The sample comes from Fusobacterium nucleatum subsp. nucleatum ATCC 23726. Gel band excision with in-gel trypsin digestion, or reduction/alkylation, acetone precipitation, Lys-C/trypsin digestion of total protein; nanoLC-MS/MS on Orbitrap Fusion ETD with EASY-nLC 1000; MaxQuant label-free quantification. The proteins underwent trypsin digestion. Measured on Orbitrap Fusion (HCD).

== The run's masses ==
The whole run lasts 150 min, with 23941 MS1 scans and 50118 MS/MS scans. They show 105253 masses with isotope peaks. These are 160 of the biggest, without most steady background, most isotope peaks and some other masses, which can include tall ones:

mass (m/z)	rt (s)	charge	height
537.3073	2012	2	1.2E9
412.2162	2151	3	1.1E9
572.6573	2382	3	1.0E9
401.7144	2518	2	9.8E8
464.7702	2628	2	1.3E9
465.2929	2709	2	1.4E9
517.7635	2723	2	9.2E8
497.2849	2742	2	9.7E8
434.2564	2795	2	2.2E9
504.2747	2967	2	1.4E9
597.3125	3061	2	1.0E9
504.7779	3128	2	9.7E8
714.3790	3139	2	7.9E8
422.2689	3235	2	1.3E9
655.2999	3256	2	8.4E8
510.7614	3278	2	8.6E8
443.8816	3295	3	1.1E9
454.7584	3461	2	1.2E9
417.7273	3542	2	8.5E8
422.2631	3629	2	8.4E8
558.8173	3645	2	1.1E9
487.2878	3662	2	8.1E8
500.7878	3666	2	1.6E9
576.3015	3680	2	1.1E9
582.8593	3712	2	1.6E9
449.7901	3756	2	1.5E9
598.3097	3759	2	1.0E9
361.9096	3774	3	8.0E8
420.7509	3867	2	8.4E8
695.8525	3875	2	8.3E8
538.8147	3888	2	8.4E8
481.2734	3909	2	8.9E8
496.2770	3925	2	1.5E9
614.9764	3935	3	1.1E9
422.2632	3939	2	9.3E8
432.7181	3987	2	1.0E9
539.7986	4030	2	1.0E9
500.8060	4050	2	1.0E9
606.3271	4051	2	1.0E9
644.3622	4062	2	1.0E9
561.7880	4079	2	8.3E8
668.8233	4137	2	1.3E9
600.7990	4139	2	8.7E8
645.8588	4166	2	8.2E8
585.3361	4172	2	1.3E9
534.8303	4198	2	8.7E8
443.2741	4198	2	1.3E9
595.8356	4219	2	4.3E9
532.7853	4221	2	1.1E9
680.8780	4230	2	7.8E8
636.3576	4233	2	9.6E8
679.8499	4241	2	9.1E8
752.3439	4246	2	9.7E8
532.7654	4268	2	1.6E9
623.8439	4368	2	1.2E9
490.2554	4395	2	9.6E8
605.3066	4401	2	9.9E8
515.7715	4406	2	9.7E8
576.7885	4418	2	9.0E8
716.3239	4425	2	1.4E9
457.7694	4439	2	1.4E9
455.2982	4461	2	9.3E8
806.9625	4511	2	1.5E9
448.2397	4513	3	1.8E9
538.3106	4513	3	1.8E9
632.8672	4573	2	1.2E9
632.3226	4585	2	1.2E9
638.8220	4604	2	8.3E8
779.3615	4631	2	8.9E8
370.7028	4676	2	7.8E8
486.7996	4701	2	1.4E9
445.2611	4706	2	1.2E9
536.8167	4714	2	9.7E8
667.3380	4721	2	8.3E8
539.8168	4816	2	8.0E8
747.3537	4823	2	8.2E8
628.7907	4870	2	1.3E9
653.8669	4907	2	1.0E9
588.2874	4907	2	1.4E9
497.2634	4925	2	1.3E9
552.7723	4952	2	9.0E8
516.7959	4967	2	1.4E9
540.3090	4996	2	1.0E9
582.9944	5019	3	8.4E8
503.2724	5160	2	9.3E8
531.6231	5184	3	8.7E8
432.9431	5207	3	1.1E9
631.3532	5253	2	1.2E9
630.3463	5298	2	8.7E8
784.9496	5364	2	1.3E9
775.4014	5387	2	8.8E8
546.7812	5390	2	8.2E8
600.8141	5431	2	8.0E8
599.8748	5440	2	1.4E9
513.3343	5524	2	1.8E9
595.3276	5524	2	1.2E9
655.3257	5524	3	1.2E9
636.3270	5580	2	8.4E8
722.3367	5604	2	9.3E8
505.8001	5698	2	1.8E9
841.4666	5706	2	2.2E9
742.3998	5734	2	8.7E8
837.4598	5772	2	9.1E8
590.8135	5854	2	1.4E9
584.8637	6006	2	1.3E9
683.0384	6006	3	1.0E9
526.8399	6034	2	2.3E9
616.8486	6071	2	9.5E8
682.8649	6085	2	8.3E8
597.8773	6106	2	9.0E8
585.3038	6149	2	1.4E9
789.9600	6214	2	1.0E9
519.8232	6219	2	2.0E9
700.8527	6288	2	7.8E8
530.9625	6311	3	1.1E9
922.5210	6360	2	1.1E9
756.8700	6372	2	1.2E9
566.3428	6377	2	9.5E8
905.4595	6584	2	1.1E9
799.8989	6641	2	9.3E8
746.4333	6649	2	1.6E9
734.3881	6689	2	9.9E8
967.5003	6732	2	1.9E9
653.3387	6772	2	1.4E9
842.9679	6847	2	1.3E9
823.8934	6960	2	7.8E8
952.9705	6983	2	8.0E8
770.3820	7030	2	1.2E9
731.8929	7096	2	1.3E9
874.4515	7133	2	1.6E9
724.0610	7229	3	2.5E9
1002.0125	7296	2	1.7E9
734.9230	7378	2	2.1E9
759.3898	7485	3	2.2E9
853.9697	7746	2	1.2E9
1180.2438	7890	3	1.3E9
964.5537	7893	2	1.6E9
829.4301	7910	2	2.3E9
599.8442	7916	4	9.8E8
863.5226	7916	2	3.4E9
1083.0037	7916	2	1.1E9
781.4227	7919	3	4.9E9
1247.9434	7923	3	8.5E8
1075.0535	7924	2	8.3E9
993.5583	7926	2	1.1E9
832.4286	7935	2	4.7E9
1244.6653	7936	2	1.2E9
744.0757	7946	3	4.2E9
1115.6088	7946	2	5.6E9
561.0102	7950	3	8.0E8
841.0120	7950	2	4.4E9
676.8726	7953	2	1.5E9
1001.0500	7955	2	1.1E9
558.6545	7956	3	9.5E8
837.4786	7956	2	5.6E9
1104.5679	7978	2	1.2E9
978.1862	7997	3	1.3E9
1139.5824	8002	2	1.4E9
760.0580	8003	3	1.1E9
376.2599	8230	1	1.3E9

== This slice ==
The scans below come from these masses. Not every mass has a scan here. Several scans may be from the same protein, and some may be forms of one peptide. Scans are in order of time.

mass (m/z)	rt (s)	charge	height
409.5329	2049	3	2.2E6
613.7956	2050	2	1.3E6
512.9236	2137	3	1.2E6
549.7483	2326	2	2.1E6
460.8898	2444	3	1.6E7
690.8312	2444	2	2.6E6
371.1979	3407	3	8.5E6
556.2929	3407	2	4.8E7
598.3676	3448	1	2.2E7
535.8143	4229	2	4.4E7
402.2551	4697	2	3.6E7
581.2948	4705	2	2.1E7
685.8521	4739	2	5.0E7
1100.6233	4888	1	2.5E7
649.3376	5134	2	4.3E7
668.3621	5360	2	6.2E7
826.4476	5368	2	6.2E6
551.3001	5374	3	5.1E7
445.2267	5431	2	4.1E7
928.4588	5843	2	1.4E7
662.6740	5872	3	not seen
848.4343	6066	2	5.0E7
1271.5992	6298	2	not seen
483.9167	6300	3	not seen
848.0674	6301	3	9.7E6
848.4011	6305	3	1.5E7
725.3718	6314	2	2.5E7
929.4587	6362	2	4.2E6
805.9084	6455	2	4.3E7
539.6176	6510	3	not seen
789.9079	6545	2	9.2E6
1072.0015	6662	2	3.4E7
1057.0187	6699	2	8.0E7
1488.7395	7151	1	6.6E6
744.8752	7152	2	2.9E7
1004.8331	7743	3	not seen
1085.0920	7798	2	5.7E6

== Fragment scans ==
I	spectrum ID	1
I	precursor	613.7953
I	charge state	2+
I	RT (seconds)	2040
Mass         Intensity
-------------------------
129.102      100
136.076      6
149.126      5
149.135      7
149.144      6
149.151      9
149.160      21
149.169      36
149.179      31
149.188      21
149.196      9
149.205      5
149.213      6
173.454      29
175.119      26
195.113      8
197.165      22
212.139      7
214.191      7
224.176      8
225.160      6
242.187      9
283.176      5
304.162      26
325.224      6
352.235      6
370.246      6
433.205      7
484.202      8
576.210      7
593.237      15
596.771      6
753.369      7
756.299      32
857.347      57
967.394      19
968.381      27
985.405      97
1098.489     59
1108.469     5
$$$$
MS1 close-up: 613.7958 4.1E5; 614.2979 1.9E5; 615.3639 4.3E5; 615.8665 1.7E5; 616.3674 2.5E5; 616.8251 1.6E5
Putative peptide: KIQTYC(cam)EER [near certain]
Assigned peaks: imm(Y) at 136.076, y1 at 175.119, a2 at 214.191, b2-H2O at 224.176, b2-NH3 at 225.160, b2 at 242.187, y2 at 304.162, b3-H2O at 352.235, b3 at 370.246, y3 at 433.205, y7-H2O++ at 484.202, y4-NH3 at 576.210, y4 at 593.237, y5 at 756.299, y6 at 857.347, y7-H2O at 967.394, y7-NH3 at 968.381, y7 at 985.405, y8 at 1098.489

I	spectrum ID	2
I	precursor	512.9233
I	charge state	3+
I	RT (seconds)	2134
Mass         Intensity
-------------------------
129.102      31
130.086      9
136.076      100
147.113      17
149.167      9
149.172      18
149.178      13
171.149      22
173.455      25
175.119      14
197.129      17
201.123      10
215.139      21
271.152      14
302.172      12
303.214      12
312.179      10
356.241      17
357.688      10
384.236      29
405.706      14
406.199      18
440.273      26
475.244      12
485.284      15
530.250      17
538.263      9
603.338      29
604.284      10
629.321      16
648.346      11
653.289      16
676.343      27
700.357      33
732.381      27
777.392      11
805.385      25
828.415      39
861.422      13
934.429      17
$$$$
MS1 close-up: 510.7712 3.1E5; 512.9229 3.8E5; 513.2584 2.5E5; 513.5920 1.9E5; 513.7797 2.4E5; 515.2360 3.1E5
Putative peptide: RNIEYEEYHRK [near certain]
Assigned peaks: y1-H2O at 129.102, y1-NH3 at 130.086, imm(Y) at 136.076, y1 at 147.113, b2 at 271.152, y4++ at 302.172, y2 at 303.214, a3 at 356.241, y5-H2O++ at 357.688, b3 at 384.236, int IEY at 406.199, y3 at 440.273, y4 at 603.338, a5 at 648.346, b5 at 676.343, y5 at 732.381, a6 at 777.392, b6 at 805.385, y6 at 861.422, b7 at 934.429

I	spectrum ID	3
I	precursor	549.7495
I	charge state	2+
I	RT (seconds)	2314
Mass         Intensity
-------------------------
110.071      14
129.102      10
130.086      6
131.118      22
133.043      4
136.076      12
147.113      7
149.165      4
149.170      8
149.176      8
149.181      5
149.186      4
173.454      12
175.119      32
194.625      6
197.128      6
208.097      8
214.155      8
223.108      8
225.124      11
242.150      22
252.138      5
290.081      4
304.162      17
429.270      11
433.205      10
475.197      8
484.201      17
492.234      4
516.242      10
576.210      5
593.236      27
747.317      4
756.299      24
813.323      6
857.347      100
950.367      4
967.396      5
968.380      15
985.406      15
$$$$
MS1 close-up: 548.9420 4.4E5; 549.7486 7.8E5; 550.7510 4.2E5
Against scan 1, this peptide measures about 128.09 Da lighter. Shared peaks include that scan's y1, y2, y3, y4, y5, y6 and y7. Shifted by that mass: that scan's b3 to 242.150 (b2 here).
Putative peptide: IQTYC(cam)EER [near certain]
Assigned peaks: imm(C(cam)) at 133.043, imm(Y) at 136.076, y1 at 175.119, a2 at 214.155, b2-NH3 at 225.124, b2 at 242.150, int C(cam)E at 290.081, y2 at 304.162, y3 at 433.205, y7-H2O++ at 484.201, y4-NH3 at 576.210, y4 at 593.236, y5 at 756.299, y6 at 857.347, y7-H2O at 967.396, y7-NH3 at 968.380, y7 at 985.406

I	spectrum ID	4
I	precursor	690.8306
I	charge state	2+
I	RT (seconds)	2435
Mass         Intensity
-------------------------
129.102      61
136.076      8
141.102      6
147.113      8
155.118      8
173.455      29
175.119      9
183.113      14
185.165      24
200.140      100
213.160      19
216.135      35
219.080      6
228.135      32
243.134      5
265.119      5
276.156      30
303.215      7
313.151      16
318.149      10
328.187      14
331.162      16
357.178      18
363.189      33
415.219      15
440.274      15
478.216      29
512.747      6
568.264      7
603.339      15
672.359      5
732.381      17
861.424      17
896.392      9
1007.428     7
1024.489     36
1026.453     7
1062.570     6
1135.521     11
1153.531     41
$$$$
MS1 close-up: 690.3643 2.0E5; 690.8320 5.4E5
Against scan 2, this peptide measures about 156.10 Da lighter. Shared peaks include that scan's y1, y2, y3, y4, y5 and y6. Moved by the same mass: that scan's b3 to 228.135 (b2 here).
Putative peptide: NIEYEEYHRK [near certain]
Assigned peaks: y1-H2O at 129.102, imm(Y) at 136.076, y1 at 147.113, a2 at 200.140, b2 at 228.135, int IE at 243.134, y2 at 303.215, b3 at 357.178, y3 at 440.274, y7++ at 512.747, y8-H2O++ at 568.264, y4 at 603.339, y5 at 732.381, y6 at 861.424, y7 at 1024.489, y8-H2O at 1135.521, y8 at 1153.531

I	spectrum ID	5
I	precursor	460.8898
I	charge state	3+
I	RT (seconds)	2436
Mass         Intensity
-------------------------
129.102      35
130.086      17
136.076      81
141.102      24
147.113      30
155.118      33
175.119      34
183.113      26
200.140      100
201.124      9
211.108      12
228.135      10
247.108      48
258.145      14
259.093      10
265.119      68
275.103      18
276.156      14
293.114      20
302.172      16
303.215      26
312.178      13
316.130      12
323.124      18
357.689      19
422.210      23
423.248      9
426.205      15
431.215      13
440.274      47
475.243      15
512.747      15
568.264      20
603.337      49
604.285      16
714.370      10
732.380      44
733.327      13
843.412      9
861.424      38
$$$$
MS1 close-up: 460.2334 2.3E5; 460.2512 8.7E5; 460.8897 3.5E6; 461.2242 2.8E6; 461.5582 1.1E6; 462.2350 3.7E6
Same neutral mass as scan 4, in a different charge state and at about the same time. Shared peaks include scan 4's b2, y1, y2, y3, y4, y5, y6 and y7++.
Putative peptide: NIEYEEYHRK [near certain]
Assigned peaks: y1-H2O at 129.102, y1-NH3 at 130.086, imm(Y) at 136.076, y1 at 147.113, a2 at 200.140, b2-NH3 at 211.108, b2 at 228.135, int EE at 259.093, int EY-CO at 265.119, int EY-H2O at 275.103, int EY at 293.114, y4++ at 302.172, y2 at 303.215, y5-H2O++ at 357.689, y6-H2O++ at 422.210, y3-NH3 at 423.248, y6++ at 431.215, y3 at 440.274, y7++ at 512.747, y8-H2O++ at 568.264, y4 at 603.337, y5-H2O at 714.370, y5 at 732.380, y6-H2O at 843.412, y6 at 861.424

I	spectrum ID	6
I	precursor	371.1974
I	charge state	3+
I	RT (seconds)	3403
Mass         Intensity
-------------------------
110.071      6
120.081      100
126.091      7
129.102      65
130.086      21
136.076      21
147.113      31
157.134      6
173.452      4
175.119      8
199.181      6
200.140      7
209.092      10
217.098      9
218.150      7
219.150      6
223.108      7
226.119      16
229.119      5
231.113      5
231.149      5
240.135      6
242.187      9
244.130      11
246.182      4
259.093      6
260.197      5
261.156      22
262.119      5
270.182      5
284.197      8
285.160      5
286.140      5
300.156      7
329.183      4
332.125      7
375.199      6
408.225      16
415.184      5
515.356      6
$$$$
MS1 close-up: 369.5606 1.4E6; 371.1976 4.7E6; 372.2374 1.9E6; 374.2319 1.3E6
Putative peptide: AKEEFVFNK [near certain]
Assigned peaks: imm(F) at 120.081, y1-H2O at 129.102, y1-NH3 at 130.086, y1 at 147.113, b2 at 200.140, y2-NH3 at 244.130, int EE at 259.093, y2 at 261.156, int FN at 262.119, b3 at 329.183, y3 at 408.225

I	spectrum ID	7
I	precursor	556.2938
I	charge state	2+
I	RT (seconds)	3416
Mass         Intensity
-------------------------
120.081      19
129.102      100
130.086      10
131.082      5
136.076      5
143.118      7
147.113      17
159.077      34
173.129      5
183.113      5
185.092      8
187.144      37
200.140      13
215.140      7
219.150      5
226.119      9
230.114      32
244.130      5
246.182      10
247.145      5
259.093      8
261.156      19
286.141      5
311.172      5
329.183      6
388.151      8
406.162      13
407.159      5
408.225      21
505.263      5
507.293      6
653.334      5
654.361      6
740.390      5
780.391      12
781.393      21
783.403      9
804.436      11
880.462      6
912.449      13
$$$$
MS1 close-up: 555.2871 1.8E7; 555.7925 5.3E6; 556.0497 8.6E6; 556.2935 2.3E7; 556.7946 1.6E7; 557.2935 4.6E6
The same neutral mass as scan 6, in a different charge state and at about the same time. Shared peaks include scan 6's b2, b3, y1, y2 and y3.
Putative peptide: AKEEFVFNK [near certain]
Assigned peaks: imm(F) at 120.081, y1-H2O at 129.102, y1-NH3 at 130.086, y1 at 147.113, b2-NH3 at 183.113, b2 at 200.140, y2-NH3 at 244.130, y2 at 261.156, b3-H2O at 311.172, b3 at 329.183, int EEF-H2O at 388.151, int EEF at 406.162, y3 at 408.225, y4 at 507.293, y5 at 654.361, y6 at 783.403, y7 at 912.449

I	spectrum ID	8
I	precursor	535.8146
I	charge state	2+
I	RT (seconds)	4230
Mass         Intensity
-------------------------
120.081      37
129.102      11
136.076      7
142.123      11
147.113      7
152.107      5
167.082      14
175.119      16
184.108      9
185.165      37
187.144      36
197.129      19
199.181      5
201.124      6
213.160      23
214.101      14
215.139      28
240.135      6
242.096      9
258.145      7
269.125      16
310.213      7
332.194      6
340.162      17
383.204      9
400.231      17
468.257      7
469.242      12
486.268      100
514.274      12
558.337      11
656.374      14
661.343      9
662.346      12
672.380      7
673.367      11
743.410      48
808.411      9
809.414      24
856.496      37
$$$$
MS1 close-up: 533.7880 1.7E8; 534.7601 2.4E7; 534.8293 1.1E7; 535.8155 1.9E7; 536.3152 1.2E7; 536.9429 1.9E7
Putative peptide: LTLSGLPGNAK [near certain]
Assigned peaks: y1-H2O at 129.102, y1 at 147.113, a2 at 187.144, b2-H2O at 197.129, y2-NH3 at 201.124, b2 at 215.139, int LSG-H2O at 240.135, int LSG at 258.145, int PGN at 269.125, b3-H2O at 310.213, y3 at 332.194, int PGNA at 340.162, y5-NH3 at 469.242, y5 at 486.268, y7 at 656.374, y8 at 743.410, y9 at 856.496

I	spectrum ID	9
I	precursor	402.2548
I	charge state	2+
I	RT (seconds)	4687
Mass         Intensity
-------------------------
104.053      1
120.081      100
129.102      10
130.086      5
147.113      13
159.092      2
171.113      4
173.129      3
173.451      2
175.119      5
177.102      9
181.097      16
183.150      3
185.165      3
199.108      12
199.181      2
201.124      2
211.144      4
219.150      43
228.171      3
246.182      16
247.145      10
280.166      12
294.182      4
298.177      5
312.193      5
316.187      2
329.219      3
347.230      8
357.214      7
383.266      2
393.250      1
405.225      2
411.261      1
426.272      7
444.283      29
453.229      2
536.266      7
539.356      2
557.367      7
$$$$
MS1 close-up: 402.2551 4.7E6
Putative peptide: FVIPTVK [near certain]
Assigned peaks: imm(F) at 120.081, y1-H2O at 129.102, y1-NH3 at 130.086, y1 at 147.113, int PT-CO at 171.113, int TV-CO at 173.129, int PT-H2O at 181.097, int IP-CO at 183.150, int PT at 199.108, int TV at 201.124, int IP at 211.144, a2 at 219.150, y2-H2O at 228.171, y2 at 246.182, b2 at 247.145, int PTV-H2O at 280.166, int IPT-H2O at 294.182, int PTV at 298.177, int IPT at 312.193, y3-H2O at 329.219, y3 at 347.230, parent-H2O++ at 393.250, int VIPT at 411.261, y4-H2O at 426.272, y4 at 444.283, y5-H2O at 539.356, y5 at 557.367

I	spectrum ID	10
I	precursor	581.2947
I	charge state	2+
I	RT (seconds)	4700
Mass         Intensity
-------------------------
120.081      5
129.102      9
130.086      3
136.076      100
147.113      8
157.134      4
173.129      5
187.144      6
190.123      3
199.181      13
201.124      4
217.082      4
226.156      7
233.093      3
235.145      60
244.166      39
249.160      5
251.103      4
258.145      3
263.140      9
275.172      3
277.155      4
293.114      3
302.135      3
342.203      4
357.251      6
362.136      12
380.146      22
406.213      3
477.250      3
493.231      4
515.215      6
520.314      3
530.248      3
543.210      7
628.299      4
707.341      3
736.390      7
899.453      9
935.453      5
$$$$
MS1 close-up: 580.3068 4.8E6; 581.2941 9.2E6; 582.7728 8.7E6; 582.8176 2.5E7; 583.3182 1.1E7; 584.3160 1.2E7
Putative peptide: YVYSEYLPK [near certain]
Assigned peaks: y1-H2O at 129.102, y1-NH3 at 130.086, imm(Y) at 136.076, y1 at 147.113, int SE at 217.082, y2-H2O at 226.156, int YS-H2O at 233.093, a2 at 235.145, y2 at 244.166, int YL-CO at 249.160, int YS at 251.103, b2 at 263.140, int YL at 277.155, int EY at 293.114, y3 at 357.251, int YSE-H2O at 362.136, int YSE at 380.146, int SEYL at 493.231, y4 at 520.314, int YSEY at 543.210, y6 at 736.390, y7 at 899.453
Looks chimeric with: IIDITEAMQK, 2+, precursor 581.31. Ions: y2 at 275.172, b3 at 342.203, y3 at 406.213, y4 at 477.250, y6 at 707.341, y8 at 935.453

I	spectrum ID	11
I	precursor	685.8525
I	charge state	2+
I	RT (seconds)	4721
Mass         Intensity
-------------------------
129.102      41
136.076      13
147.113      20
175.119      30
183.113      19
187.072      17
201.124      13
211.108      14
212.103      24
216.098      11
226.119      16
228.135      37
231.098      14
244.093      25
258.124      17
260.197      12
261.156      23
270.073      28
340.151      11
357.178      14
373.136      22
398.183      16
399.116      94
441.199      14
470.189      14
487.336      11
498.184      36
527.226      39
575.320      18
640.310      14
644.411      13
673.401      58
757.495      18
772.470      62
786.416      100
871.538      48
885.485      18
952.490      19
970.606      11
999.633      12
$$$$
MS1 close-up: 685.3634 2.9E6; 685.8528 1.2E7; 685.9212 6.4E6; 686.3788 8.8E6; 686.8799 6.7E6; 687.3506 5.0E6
Putative peptide: INEEVPNWELK [near certain]
Assigned peaks: y1-H2O at 129.102, y1 at 147.113, b2-NH3 at 211.108, b2 at 228.135, y2 at 260.197, b3-NH3 at 340.151, b3 at 357.178, int NEE at 373.136, int PNW at 398.183, int PNWE at 527.226, y4 at 575.320, int PNWEL at 640.310, y6 at 786.416, y7 at 885.485

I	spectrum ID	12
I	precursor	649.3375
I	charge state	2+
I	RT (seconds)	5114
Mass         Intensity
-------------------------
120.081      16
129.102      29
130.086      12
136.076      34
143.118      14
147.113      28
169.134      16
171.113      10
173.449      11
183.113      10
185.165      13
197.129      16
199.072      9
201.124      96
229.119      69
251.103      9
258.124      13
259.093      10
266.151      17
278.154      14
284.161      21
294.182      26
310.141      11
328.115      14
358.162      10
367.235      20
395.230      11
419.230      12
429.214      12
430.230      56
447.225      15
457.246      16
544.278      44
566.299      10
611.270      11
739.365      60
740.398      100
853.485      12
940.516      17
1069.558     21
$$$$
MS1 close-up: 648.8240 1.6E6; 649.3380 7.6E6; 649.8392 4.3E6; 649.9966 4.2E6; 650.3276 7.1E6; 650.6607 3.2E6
Putative peptide: VEESLPVSYFK [near certain]
Assigned peaks: imm(F) at 120.081, y1-H2O at 129.102, y1-NH3 at 130.086, imm(Y) at 136.076, y1 at 147.113, int PV-CO at 169.134, int PV at 197.129, a2 at 201.124, b2 at 229.119, int SY at 251.103, int EE at 259.093, int PVS-H2O at 266.151, int PVS at 284.161, y2 at 294.182, b3 at 358.162, int PVSY at 447.225, y3 at 457.246, y4 at 544.278, y6 at 740.398, y7 at 853.485, y8 at 940.516, y9 at 1069.558

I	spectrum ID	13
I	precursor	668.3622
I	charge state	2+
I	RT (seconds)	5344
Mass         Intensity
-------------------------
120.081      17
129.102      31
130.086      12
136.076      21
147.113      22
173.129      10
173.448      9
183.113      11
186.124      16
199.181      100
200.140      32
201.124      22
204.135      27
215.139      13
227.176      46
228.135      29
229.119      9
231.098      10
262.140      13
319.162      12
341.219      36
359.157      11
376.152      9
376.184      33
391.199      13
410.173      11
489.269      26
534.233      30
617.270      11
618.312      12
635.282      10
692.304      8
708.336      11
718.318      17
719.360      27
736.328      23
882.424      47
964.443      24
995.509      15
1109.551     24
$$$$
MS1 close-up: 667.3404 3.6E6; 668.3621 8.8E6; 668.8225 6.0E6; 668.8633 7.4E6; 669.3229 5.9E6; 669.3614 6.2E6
Putative peptide: IINLYTELNDK [near certain]
Assigned peaks: y1-H2O at 129.102, y1-NH3 at 130.086, imm(Y) at 136.076, y1 at 147.113, a2 at 199.181, int IN-CO at 200.140, b2 at 227.176, int IN at 228.135, int TE at 231.098, y2 at 262.140, b3 at 341.219, y3-NH3 at 359.157, y3 at 376.184, int NLY at 391.199, y4 at 489.269, y5 at 618.312, y6 at 719.360, y7 at 882.424, y8 at 995.509, y9 at 1109.551

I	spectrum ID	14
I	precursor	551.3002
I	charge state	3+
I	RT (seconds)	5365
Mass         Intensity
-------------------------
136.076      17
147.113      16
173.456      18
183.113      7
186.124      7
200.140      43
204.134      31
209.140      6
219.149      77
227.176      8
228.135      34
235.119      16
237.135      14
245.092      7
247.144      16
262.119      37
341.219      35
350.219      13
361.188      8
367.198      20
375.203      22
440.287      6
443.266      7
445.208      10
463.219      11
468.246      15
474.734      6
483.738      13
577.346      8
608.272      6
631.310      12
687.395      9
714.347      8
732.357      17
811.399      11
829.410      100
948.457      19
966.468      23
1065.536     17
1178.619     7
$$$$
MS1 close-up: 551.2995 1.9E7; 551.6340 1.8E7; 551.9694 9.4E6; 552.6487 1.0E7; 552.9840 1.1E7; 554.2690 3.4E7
Putative peptide: VFNLLVHPTYTYGK [near certain]
Assigned peaks: imm(Y) at 136.076, y1 at 147.113, y2-H2O at 186.124, int NL-CO at 200.140, y2 at 204.134, int VH-CO at 209.140, a2 at 219.149, int LL at 227.176, int NL at 228.135, int HP at 235.119, int VH at 237.135, b2 at 247.144, int FN at 262.119, int NLL at 341.219, int LVH at 350.219, b3 at 361.188, y3 at 367.198, int FNL at 375.203, int NLLV at 440.287, int PTYT at 463.219, y4 at 468.246, y8-H2O++ at 474.734, y8++ at 483.738, y5 at 631.310, y6-H2O at 714.347, y6 at 732.357, y7-H2O at 811.399, y7 at 829.410, y8-H2O at 948.457, y8 at 966.468, y9 at 1065.536, y10 at 1178.619

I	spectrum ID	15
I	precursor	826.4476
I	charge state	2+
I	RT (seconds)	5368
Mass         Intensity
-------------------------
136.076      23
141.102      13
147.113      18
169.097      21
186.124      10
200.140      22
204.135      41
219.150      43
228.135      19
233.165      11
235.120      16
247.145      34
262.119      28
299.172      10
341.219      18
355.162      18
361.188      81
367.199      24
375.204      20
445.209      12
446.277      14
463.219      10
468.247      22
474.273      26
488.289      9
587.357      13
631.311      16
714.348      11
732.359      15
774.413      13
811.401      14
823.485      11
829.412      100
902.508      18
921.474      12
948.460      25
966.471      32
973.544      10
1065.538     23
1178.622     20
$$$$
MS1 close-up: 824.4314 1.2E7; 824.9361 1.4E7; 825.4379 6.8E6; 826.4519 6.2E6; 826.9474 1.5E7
The same neutral mass as scan 14, at another charge and at about the same time. Recurring here: scan 14's y3, y4, y5, y6, y7, y8, y9 and y10.
Putative peptide: VFNLLVHPTYTYGK [near certain]
Assigned peaks: imm(Y) at 136.076, y1 at 147.113, y2-H2O at 186.124, int NL-CO at 200.140, y2 at 204.135, a2 at 219.150, int NL at 228.135, int HP at 235.120, b2 at 247.145, int FN at 262.119, int NLL at 341.219, b3 at 361.188, y3 at 367.199, int FNL at 375.204, a4 at 446.277, int PTYT at 463.219, y4 at 468.247, b4 at 474.273, int FNLL at 488.289, b5 at 587.357, y5 at 631.311, y6-H2O at 714.348, y6 at 732.359, y7-H2O at 811.401, b7 at 823.485, y7 at 829.412, y8-H2O at 948.460, y8 at 966.471, y9 at 1065.538, y10 at 1178.622

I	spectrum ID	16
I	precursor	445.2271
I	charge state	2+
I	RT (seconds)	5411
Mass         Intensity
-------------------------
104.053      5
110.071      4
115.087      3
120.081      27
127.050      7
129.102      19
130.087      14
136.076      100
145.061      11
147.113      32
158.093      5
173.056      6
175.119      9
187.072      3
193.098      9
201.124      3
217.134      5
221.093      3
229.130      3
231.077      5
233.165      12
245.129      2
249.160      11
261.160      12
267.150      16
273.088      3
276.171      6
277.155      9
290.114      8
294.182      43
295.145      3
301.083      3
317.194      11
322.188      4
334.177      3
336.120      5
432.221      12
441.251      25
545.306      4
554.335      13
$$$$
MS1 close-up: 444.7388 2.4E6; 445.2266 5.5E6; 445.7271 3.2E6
Putative peptide: DGYIFFK [near certain]
Assigned peaks: imm(F) at 120.081, y1-H2O at 129.102, y1-NH3 at 130.087, imm(Y) at 136.076, a2 at 145.061, y1 at 147.113, b2 at 173.056, int GY-CO at 193.098, int GY at 221.093, int IF-CO at 233.165, int IF at 261.160, int FF-CO at 267.150, y2-H2O at 276.171, y2-NH3 at 277.155, y2 at 294.182, int FF at 295.145, int GYI at 334.177, b3 at 336.120, y3 at 441.251, y4 at 554.335
Looks chimeric with: IAHKYEIPFMLDAAR, 4+, precursor 444.49. Ions: y1 at 175.119, y3 at 317.194, b3 at 322.188, y4 at 432.221, y5 at 545.306

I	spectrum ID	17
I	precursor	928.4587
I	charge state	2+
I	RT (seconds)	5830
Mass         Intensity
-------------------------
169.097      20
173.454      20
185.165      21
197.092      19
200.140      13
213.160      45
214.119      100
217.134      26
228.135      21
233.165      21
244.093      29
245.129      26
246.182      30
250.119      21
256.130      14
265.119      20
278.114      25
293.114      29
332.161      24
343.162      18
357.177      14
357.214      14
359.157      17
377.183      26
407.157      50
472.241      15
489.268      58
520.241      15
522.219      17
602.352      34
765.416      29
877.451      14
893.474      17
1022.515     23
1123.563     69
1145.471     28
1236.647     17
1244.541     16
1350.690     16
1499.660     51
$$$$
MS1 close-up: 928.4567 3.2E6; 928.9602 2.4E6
Putative peptide: VNYENITEQYINEVK [near certain]
Assigned peaks: b2-NH3 at 197.092, int NI-CO at 200.140, b2 at 214.119, int NI at 228.135, int EN at 244.093, y2 at 246.182, int NY-CO at 250.119, int YE-CO at 265.119, int NY at 278.114, int YE at 293.114, int NEV at 343.162, int ENI at 357.177, y3-H2O at 357.214, int TEQ at 359.157, b3 at 377.183, int NYE at 407.157, y4-NH3 at 472.241, y4 at 489.268, int YENI at 520.241, int TEQY at 522.219, y5 at 602.352, y6 at 765.416, y7 at 893.474, y8 at 1022.515, y9 at 1123.563, y10 at 1236.647, y11 at 1350.690

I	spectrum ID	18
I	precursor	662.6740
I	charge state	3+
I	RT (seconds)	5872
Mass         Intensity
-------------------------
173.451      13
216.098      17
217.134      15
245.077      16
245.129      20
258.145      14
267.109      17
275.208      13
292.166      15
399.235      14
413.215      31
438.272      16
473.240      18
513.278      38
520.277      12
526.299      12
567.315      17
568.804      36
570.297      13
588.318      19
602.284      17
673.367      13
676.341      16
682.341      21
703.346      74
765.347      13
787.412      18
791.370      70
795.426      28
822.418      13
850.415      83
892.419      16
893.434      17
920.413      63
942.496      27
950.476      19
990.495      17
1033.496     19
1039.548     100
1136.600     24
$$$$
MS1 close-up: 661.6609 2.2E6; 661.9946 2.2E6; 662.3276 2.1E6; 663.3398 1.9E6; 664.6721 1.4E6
Putative peptide: KMSQLDFPPFLDEYKK [near certain]
Assigned peaks: int SQ at 216.098, int FP-CO at 217.134, int DE at 245.077, int FP at 245.129, y2 at 275.208, int YK at 292.166, y3 at 438.272, int LDFP at 473.240, y8++ at 520.277, y4 at 567.315, y9++ at 568.804, int PPFLD at 570.297, b5 at 588.318, int PFLDE at 602.284, y5 at 682.341, b6 at 703.346, int PFLDEY at 765.347, y6 at 795.426, a7 at 822.418, b7 at 850.415, y7 at 942.496, y8 at 1039.548, y9 at 1136.600
Looks chimeric with: RLENYDELYNFLHEK, 3+, precursor 661.66. Ions: b3 at 399.235, y3 at 413.215, b4 at 513.278, y4 at 526.299, y5 at 673.367, b5 at 676.341, y6 at 787.412, b6 at 791.370, b7 at 920.413, y7 at 950.476, b8 at 1033.496

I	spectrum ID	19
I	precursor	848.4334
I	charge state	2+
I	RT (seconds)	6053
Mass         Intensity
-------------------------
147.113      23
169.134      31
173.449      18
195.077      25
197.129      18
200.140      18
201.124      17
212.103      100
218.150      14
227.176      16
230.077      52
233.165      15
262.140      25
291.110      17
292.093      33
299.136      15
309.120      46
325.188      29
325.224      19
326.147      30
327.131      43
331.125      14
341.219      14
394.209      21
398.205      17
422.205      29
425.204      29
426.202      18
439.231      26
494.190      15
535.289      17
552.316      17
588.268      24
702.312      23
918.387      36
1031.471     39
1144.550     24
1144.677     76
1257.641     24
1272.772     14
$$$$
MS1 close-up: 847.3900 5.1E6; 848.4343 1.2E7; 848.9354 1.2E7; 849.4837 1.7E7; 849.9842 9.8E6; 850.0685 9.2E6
Putative peptide: NPNLLILSENYYDK [near certain]
Assigned peaks: y1 at 147.113, b2-NH3 at 195.077, int LS at 201.124, b2 at 212.103, int LL at 227.176, y2 at 262.140, b3-NH3 at 309.120, int PNL at 325.188, b3 at 326.147, int SEN at 331.125, int NLL at 341.219, b4-NH3 at 422.205, y3 at 425.204, b4 at 439.231, int SENY at 494.190, b5-NH3 at 535.289, b5 at 552.316, y4 at 588.268, y5 at 702.312, y7 at 918.387, y8 at 1031.471, y9 at 1144.550, y10 at 1257.641

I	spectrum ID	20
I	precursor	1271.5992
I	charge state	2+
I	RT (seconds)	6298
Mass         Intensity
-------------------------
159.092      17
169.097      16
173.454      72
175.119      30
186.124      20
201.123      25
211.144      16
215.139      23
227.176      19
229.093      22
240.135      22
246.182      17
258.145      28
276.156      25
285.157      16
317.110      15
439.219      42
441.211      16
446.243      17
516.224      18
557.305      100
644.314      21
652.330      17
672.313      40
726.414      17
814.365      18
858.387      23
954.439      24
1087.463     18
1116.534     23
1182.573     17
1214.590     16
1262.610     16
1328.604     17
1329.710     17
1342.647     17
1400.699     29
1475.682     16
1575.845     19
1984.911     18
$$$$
Putative peptide: KYDAGHWNDLGAFLGMNNVYEK [very likely]
Assigned peaks: imm(W) at 159.092, y2-H2O at 258.145, y2 at 276.156, y3 at 439.219, a6 at 644.314, y5 at 652.330, b6 at 672.313, b7 at 858.387, y8 at 954.439, b9 at 1087.463, y10 at 1214.590, b12 at 1328.604, y12 at 1342.647, b13 at 1475.682

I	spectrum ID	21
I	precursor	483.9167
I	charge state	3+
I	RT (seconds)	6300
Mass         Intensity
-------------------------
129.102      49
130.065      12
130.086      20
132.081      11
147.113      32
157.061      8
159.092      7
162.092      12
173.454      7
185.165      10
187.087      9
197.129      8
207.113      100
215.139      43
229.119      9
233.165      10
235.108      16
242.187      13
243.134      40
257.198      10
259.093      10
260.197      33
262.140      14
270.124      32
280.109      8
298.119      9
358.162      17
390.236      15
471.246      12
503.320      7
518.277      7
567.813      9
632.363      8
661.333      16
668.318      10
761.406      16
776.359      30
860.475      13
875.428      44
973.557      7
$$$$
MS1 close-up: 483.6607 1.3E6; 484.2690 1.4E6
Putative peptide: EWVDRFIEDLK [very likely]
Assigned peaks: y1-H2O at 129.102, y1-NH3 at 130.086, y1 at 147.113, imm(W) at 159.092, y2-H2O at 242.187, y2 at 260.197, b2-H2O at 298.119, y8++ at 518.277, y9++ at 567.813, b5-H2O at 668.318

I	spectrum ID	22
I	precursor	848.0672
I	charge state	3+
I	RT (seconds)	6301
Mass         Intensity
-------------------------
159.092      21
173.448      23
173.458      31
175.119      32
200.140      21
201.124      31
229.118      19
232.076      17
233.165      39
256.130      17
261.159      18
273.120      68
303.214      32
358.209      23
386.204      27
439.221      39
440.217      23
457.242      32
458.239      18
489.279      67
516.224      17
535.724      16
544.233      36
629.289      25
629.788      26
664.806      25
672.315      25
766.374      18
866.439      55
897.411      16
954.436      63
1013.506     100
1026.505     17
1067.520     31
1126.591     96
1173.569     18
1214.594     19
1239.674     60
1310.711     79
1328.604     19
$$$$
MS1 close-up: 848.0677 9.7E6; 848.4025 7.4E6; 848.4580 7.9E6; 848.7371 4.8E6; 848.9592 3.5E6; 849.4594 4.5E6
The same neutral mass as scan 20, at another charge and at about the same time. The peaks in common include scan 20's b6, b12, y3, y8 and y10.
Putative peptide: KYDAGHWNDLGAFLGMNNVYEK [very likely]
Assigned peaks: imm(W) at 159.092, y3 at 439.221, b9-NH3++ at 535.724, b9++ at 544.233, b11++ at 629.289, b11++ M+1 at 629.788, b12++ at 664.806, b6 at 672.315, y6 at 766.374, y7 at 897.411, y8 at 954.436, y9 at 1067.520, y10 at 1214.594, b12 at 1328.604
Looks chimeric with: SANIALLFYVDGEKR, 2+, precursor 848.45. Ions: y1 at 175.119, b3 at 273.120, y2 at 303.214, b4 at 386.204, b5 at 457.242, y4 at 489.279, y7 at 866.439, y8 at 1013.506, y9 at 1126.591, y10 at 1239.674, y11 at 1310.711

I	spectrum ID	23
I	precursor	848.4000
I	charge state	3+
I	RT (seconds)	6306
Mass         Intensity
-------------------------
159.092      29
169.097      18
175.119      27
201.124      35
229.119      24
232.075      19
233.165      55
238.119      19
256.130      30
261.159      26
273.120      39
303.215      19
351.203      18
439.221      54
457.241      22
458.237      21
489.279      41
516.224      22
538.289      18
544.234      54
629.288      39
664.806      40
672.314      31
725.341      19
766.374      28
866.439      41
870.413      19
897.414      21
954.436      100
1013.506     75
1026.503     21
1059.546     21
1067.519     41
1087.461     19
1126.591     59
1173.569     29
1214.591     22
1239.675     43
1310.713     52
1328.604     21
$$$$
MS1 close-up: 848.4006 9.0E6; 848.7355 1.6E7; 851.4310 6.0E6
Putative peptide: KYDAGHWNDLGAFLGMNNVYEK selected as M+1 [very likely]
Assigned peaks: imm(W) at 159.092, y3 at 439.221, y4 at 538.289, b9++ at 544.234, b11++ at 629.288, b12++ at 664.806, b6 at 672.314, y6 at 766.374, y7 at 897.414, y8 at 954.436, y9 at 1067.519, b9 at 1087.461, y10 at 1214.591, b12 at 1328.604

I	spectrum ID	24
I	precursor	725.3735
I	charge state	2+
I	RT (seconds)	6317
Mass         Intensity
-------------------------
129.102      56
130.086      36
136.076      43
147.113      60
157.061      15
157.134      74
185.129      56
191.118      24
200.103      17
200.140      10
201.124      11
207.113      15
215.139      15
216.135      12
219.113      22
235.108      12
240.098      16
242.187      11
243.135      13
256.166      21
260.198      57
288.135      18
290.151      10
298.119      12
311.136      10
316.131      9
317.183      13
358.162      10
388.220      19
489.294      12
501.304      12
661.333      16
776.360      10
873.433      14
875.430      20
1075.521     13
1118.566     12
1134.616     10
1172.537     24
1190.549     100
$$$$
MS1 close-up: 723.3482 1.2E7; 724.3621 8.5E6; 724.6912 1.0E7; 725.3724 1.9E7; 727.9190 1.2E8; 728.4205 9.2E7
Putative peptide: EWVDRFIEDLK [very likely]
Assigned peaks: y1-H2O at 129.102, y1-NH3 at 130.086, y1 at 147.113, y2-H2O at 242.187, y2 at 260.198, a2 at 288.135, b2-H2O at 298.119, b2 at 316.131, int IED at 358.162, b8 at 1075.521, y9 at 1134.616, b9-H2O at 1172.537, b9 at 1190.549

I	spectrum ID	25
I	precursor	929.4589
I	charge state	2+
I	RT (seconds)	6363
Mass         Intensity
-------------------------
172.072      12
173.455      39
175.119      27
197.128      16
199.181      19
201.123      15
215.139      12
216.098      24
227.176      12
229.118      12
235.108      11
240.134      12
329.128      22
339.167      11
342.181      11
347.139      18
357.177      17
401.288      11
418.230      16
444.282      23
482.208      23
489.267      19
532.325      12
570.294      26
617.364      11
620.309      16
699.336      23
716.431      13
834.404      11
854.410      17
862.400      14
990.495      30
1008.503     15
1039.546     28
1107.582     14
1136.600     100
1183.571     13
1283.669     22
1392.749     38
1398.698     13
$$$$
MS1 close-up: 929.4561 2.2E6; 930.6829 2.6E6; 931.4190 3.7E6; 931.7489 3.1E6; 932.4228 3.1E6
Putative peptide: MSQLDFPPFLDEYKK [very likely]
Assigned peaks: b3-H2O at 329.128, int FPP at 342.181, b3 at 347.139, int QLD at 357.177, int PPFLD at 570.294, int PPFLDE at 699.336, y8 at 1039.546, y9 at 1136.600, y10 at 1283.669, y11 at 1398.698

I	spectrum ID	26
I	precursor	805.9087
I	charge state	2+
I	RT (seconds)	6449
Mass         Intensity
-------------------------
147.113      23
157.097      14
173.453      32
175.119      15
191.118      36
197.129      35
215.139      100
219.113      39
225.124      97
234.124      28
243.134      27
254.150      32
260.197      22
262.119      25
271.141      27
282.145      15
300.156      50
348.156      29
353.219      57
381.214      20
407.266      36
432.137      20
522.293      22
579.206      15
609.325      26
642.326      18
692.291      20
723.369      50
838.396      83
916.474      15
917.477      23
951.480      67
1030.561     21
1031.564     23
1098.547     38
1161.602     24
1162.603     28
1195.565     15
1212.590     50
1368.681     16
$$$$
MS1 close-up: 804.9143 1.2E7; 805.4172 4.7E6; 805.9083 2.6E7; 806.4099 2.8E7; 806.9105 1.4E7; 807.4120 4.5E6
Putative peptide: ELGVNFIDNSDFLK [near certain]
Assigned peaks: y1 at 147.113, int GV at 157.097, a2 at 215.139, b2-H2O at 225.124, int NF-CO at 234.124, b2 at 243.134, y2 at 260.197, int NF at 262.119, int GVN at 271.141, b3-H2O at 282.145, b3 at 300.156, b4-H2O at 381.214, y3 at 407.266, int DNSD at 432.137, y4 at 522.293, y5 at 609.325, b6-H2O at 642.326, y6 at 723.369, y7 at 838.396, y8 at 951.480, y9 at 1098.547, y10-NH3 at 1195.565, y10 at 1212.590, y12 at 1368.681

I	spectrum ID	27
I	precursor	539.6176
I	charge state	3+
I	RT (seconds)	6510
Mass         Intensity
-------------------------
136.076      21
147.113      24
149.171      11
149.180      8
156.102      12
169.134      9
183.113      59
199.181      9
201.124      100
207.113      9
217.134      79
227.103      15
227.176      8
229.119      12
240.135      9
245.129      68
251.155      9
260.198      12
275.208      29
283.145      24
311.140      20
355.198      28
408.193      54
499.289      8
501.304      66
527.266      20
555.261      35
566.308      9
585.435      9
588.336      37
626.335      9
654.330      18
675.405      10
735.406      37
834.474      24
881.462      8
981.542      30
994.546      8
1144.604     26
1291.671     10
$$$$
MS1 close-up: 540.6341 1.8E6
Putative peptide: EVPFYFVFSPEKK [near certain]
Assigned peaks: imm(Y) at 136.076, y1 at 147.113, a2 at 201.124, int PF-CO at 217.134, int PE at 227.103, b2 at 229.119, int PF at 245.129, y4++ at 251.155, y2 at 275.208, int FY-CO at 283.145, int FY at 311.140, int PEK at 355.198, int PFY at 408.193, y4 at 501.304, int PFYF at 555.261, y5 at 588.336, int PFYFV at 654.330, y6 at 735.406, y7 at 834.474, y8 at 981.542, y9 at 1144.604, y10 at 1291.671

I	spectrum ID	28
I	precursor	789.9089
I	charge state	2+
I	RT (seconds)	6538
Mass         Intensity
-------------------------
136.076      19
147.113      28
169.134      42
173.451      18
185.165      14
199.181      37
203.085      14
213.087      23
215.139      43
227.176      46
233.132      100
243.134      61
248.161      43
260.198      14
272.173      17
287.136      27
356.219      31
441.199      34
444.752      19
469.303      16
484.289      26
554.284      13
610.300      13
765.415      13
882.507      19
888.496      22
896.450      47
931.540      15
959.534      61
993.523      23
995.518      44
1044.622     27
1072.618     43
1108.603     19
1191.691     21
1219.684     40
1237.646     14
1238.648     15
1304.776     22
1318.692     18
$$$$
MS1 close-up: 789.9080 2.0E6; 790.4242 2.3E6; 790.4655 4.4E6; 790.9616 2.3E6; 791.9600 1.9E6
Putative peptide: M(ox)IPDIDILNYDIK [very likely]
Assigned peaks: imm(Y) at 136.076, y1 at 147.113, a2 at 233.132, y2 at 260.198, y6 at 765.415, y8 at 993.523, y11 at 1318.692
Looks chimeric with: RVLDYIAGAIFITK, 2+, precursor 790.46. Ions: y2 at 248.161, b4 at 484.289, b8 at 888.496, b9 at 959.534, b10 at 1072.618, b11 at 1219.684

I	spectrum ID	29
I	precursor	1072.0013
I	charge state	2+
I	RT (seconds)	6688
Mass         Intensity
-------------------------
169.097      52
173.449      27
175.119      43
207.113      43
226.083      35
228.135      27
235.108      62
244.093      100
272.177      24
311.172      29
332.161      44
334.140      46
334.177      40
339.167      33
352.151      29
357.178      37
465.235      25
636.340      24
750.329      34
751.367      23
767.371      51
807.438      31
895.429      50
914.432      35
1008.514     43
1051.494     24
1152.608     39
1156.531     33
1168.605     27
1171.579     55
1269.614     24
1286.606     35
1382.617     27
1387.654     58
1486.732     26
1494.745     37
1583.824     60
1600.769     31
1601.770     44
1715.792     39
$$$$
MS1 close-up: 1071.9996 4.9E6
Putative peptide: ENLAGGDVTDYIQSYINDR [near certain]
Assigned peaks: y1 at 175.119, b2-H2O at 226.083, int NL at 228.135, b2 at 244.093, b3-H2O at 339.167, b3 at 357.178, y6 at 767.371, y7 at 895.429, y8 at 1008.514, y9 at 1171.579, y10 at 1286.606, y11 at 1387.654, y12 at 1486.732, y15 at 1715.792

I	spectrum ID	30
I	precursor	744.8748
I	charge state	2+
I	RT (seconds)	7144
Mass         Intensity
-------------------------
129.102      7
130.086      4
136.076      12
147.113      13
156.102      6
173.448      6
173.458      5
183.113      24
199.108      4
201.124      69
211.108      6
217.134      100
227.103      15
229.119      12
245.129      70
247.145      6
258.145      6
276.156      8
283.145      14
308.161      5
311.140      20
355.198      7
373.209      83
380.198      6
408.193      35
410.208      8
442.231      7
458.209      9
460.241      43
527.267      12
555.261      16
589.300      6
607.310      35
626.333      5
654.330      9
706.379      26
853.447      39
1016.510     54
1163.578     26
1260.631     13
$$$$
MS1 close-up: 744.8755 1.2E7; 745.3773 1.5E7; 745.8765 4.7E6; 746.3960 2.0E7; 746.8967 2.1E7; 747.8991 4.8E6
Against scan 27, the neutral mass is about 128.10 Da lighter. The peaks in common include scan 27's b2 and y1. Moved by the same mass: scan 27's y4 to 373.209 (y3 here), y5 to 460.241 (y4 here), y6 to 607.310 (y5 here), y7 to 706.379 (y6 here), y8 to 853.447 (y7 here).
Putative peptide: EVPFYFVFSPEK [near certain]
Assigned peaks: y1-H2O at 129.102, y1-NH3 at 130.086, imm(Y) at 136.076, y1 at 147.113, int PE-CO at 199.108, a2 at 201.124, b2-H2O at 211.108, int PF-CO at 217.134, int PE at 227.103, b2 at 229.119, int PF at 245.129, int FV at 247.145, y2-H2O at 258.145, y2 at 276.156, int FY-CO at 283.145, b3-H2O at 308.161, int FY at 311.140, y3-H2O at 355.198, y3 at 373.209, int PFY at 408.193, int YFV at 410.208, y4-H2O at 442.231, int FYF at 458.209, y4 at 460.241, int PFYF at 555.261, y5-H2O at 589.300, y5 at 607.310, int PFYFV at 654.330, y6 at 706.379, y7 at 853.447, y8 at 1016.510, y9 at 1163.578, y10 at 1260.631

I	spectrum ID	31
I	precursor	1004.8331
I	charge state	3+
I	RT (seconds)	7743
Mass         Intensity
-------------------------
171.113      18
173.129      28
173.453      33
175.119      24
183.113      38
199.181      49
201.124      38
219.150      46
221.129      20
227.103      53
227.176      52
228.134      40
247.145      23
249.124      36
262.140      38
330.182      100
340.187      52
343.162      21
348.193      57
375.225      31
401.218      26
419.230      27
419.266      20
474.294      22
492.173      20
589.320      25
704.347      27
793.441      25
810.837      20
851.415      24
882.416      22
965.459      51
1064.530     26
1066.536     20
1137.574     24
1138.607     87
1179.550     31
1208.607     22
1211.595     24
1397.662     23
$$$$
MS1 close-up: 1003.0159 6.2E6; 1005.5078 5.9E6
Putative peptide: VTFVAPEIWKDESLGEFVNFDDVIDK [very likely]
Assigned peaks: int VA at 171.113, a2 at 173.129, b2-H2O at 183.113, b2 at 201.124, int FV-CO at 219.150, int TF-CO at 221.129, int PE at 227.103, int FV at 247.145, int TF at 249.124, y2 at 262.140, b3-H2O at 330.182, int PEI at 340.187, b3 at 348.193, y3 at 375.225, int TFVA at 419.230, y4 at 474.294, int NFDD at 492.173, y5 at 589.320, y6 at 704.347, y7 at 851.415, y8 at 965.459, y9 at 1064.530, y10 at 1211.595, y12 at 1397.662

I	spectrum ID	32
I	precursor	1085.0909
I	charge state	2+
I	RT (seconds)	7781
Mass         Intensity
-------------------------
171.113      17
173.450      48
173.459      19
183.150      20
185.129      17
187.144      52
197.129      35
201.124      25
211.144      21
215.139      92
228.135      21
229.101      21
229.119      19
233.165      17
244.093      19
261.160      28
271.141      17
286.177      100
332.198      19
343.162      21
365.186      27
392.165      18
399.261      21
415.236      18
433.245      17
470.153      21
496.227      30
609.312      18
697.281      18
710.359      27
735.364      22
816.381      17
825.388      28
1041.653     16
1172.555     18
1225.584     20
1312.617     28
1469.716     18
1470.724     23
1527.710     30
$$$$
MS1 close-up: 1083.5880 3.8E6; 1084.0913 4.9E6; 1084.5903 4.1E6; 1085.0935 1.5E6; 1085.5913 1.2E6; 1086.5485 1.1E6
Putative peptide: no reliable match

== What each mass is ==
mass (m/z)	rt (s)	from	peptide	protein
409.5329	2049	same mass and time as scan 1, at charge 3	KIQTYC(cam)EER	AlgX/AlgJ SGNH hydrolase-like domain-containing protein (D5RFF2)
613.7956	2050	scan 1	KIQTYC(cam)EER	AlgX/AlgJ SGNH hydrolase-like domain-containing protein (D5RFF2)
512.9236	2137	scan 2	RNIEYEEYHRK	AlgX/AlgJ SGNH hydrolase-like domain-containing protein (D5RFF2)
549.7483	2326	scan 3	IQTYC(cam)EER	AlgX/AlgJ SGNH hydrolase-like domain-containing protein (D5RFF2)
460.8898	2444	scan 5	NIEYEEYHRK	AlgX/AlgJ SGNH hydrolase-like domain-containing protein (D5RFF2)
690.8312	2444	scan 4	NIEYEEYHRK	AlgX/AlgJ SGNH hydrolase-like domain-containing protein (D5RFF2)
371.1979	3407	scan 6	AKEEFVFNK	AlgX/AlgJ SGNH hydrolase-like domain-containing protein (D5RFF2)
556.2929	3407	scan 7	AKEEFVFNK	AlgX/AlgJ SGNH hydrolase-like domain-containing protein (D5RFF2)
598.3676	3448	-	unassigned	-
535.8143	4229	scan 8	LTLSGLPGNAK	AlgX/AlgJ SGNH hydrolase-like domain-containing protein (D5RFF2)
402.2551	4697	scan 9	FVIPTVK	AlgX/AlgJ SGNH hydrolase-like domain-containing protein (D5RFF2)
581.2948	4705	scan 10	YVYSEYLPK	AlgX/AlgJ SGNH hydrolase-like domain-containing protein (D5RFF2)
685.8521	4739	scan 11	INEEVPNWELK	AlgX/AlgJ SGNH hydrolase-like domain-containing protein (D5RFF2)
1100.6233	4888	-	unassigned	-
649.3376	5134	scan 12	VEESLPVSYFK	AlgX/AlgJ SGNH hydrolase-like domain-containing protein (D5RFF2)
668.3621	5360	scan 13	IINLYTELNDK	AlgX/AlgJ SGNH hydrolase-like domain-containing protein (D5RFF2)
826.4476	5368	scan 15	VFNLLVHPTYTYGK	AlgX/AlgJ SGNH hydrolase-like domain-containing protein (D5RFF2)
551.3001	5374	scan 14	VFNLLVHPTYTYGK	AlgX/AlgJ SGNH hydrolase-like domain-containing protein (D5RFF2)
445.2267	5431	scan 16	DGYIFFK	AlgX/AlgJ SGNH hydrolase-like domain-containing protein (D5RFF2)
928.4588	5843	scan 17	VNYENITEQYINEVK	AlgX/AlgJ SGNH hydrolase-like domain-containing protein (D5RFF2)
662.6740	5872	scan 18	KMSQLDFPPFLDEYKK	AlgX/AlgJ SGNH hydrolase-like domain-containing protein (D5RFF2)
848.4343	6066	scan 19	NPNLLILSENYYDK	AlgX/AlgJ SGNH hydrolase-like domain-containing protein (D5RFF2)
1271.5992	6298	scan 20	KYDAGHWNDLGAFLGMNNVYEK	AlgX/AlgJ SGNH hydrolase-like domain-containing protein (D5RFF2)
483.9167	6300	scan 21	EWVDRFIEDLK	AlgX/AlgJ SGNH hydrolase-like domain-containing protein (D5RFF2)
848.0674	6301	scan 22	KYDAGHWNDLGAFLGMNNVYEK	AlgX/AlgJ SGNH hydrolase-like domain-containing protein (D5RFF2)
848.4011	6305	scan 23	KYDAGHWNDLGAFLGMNNVYEK selected as M+1	AlgX/AlgJ SGNH hydrolase-like domain-containing protein (D5RFF2)
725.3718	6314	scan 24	EWVDRFIEDLK	AlgX/AlgJ SGNH hydrolase-like domain-containing protein (D5RFF2)
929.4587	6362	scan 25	MSQLDFPPFLDEYKK	AlgX/AlgJ SGNH hydrolase-like domain-containing protein (D5RFF2)
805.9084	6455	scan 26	ELGVNFIDNSDFLK	AlgX/AlgJ SGNH hydrolase-like domain-containing protein (D5RFF2)
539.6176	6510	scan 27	EVPFYFVFSPEKK	AlgX/AlgJ SGNH hydrolase-like domain-containing protein (D5RFF2)
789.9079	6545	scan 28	M(ox)IPDIDILNYDIK	AlgX/AlgJ SGNH hydrolase-like domain-containing protein (D5RFF2)
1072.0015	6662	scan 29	ENLAGGDVTDYIQSYINDR	AlgX/AlgJ SGNH hydrolase-like domain-containing protein (D5RFF2)
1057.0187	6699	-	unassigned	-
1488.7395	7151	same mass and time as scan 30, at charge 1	EVPFYFVFSPEK	AlgX/AlgJ SGNH hydrolase-like domain-containing protein (D5RFF2)
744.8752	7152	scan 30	EVPFYFVFSPEK	AlgX/AlgJ SGNH hydrolase-like domain-containing protein (D5RFF2)
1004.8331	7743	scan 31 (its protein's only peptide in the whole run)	VTFVAPEIWKDESLGEFVNFDDVIDK	pyrB (rests on one peptide)
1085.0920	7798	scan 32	unassigned	-

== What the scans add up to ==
- Scans 1, 2, 3, 4, 5, 6, 7, 8, 9, 10, 11, 12, 13, 14, 15, 16, 17, 18, 19, 20, 21, 22, 23, 24, 25, 26, 27, 28, 29 and 30: 24 peptides of AlgX/AlgJ SGNH hydrolase-like domain-containing protein (HMPREF0397_1937, D5RFF2). These scans cover residues 45-63, 70-101, 104-114, 121-151, 158-182, 185-215, 220-233, 237-273, 311-317, 361-376, 381-393 and 405-415 of its 465 residues.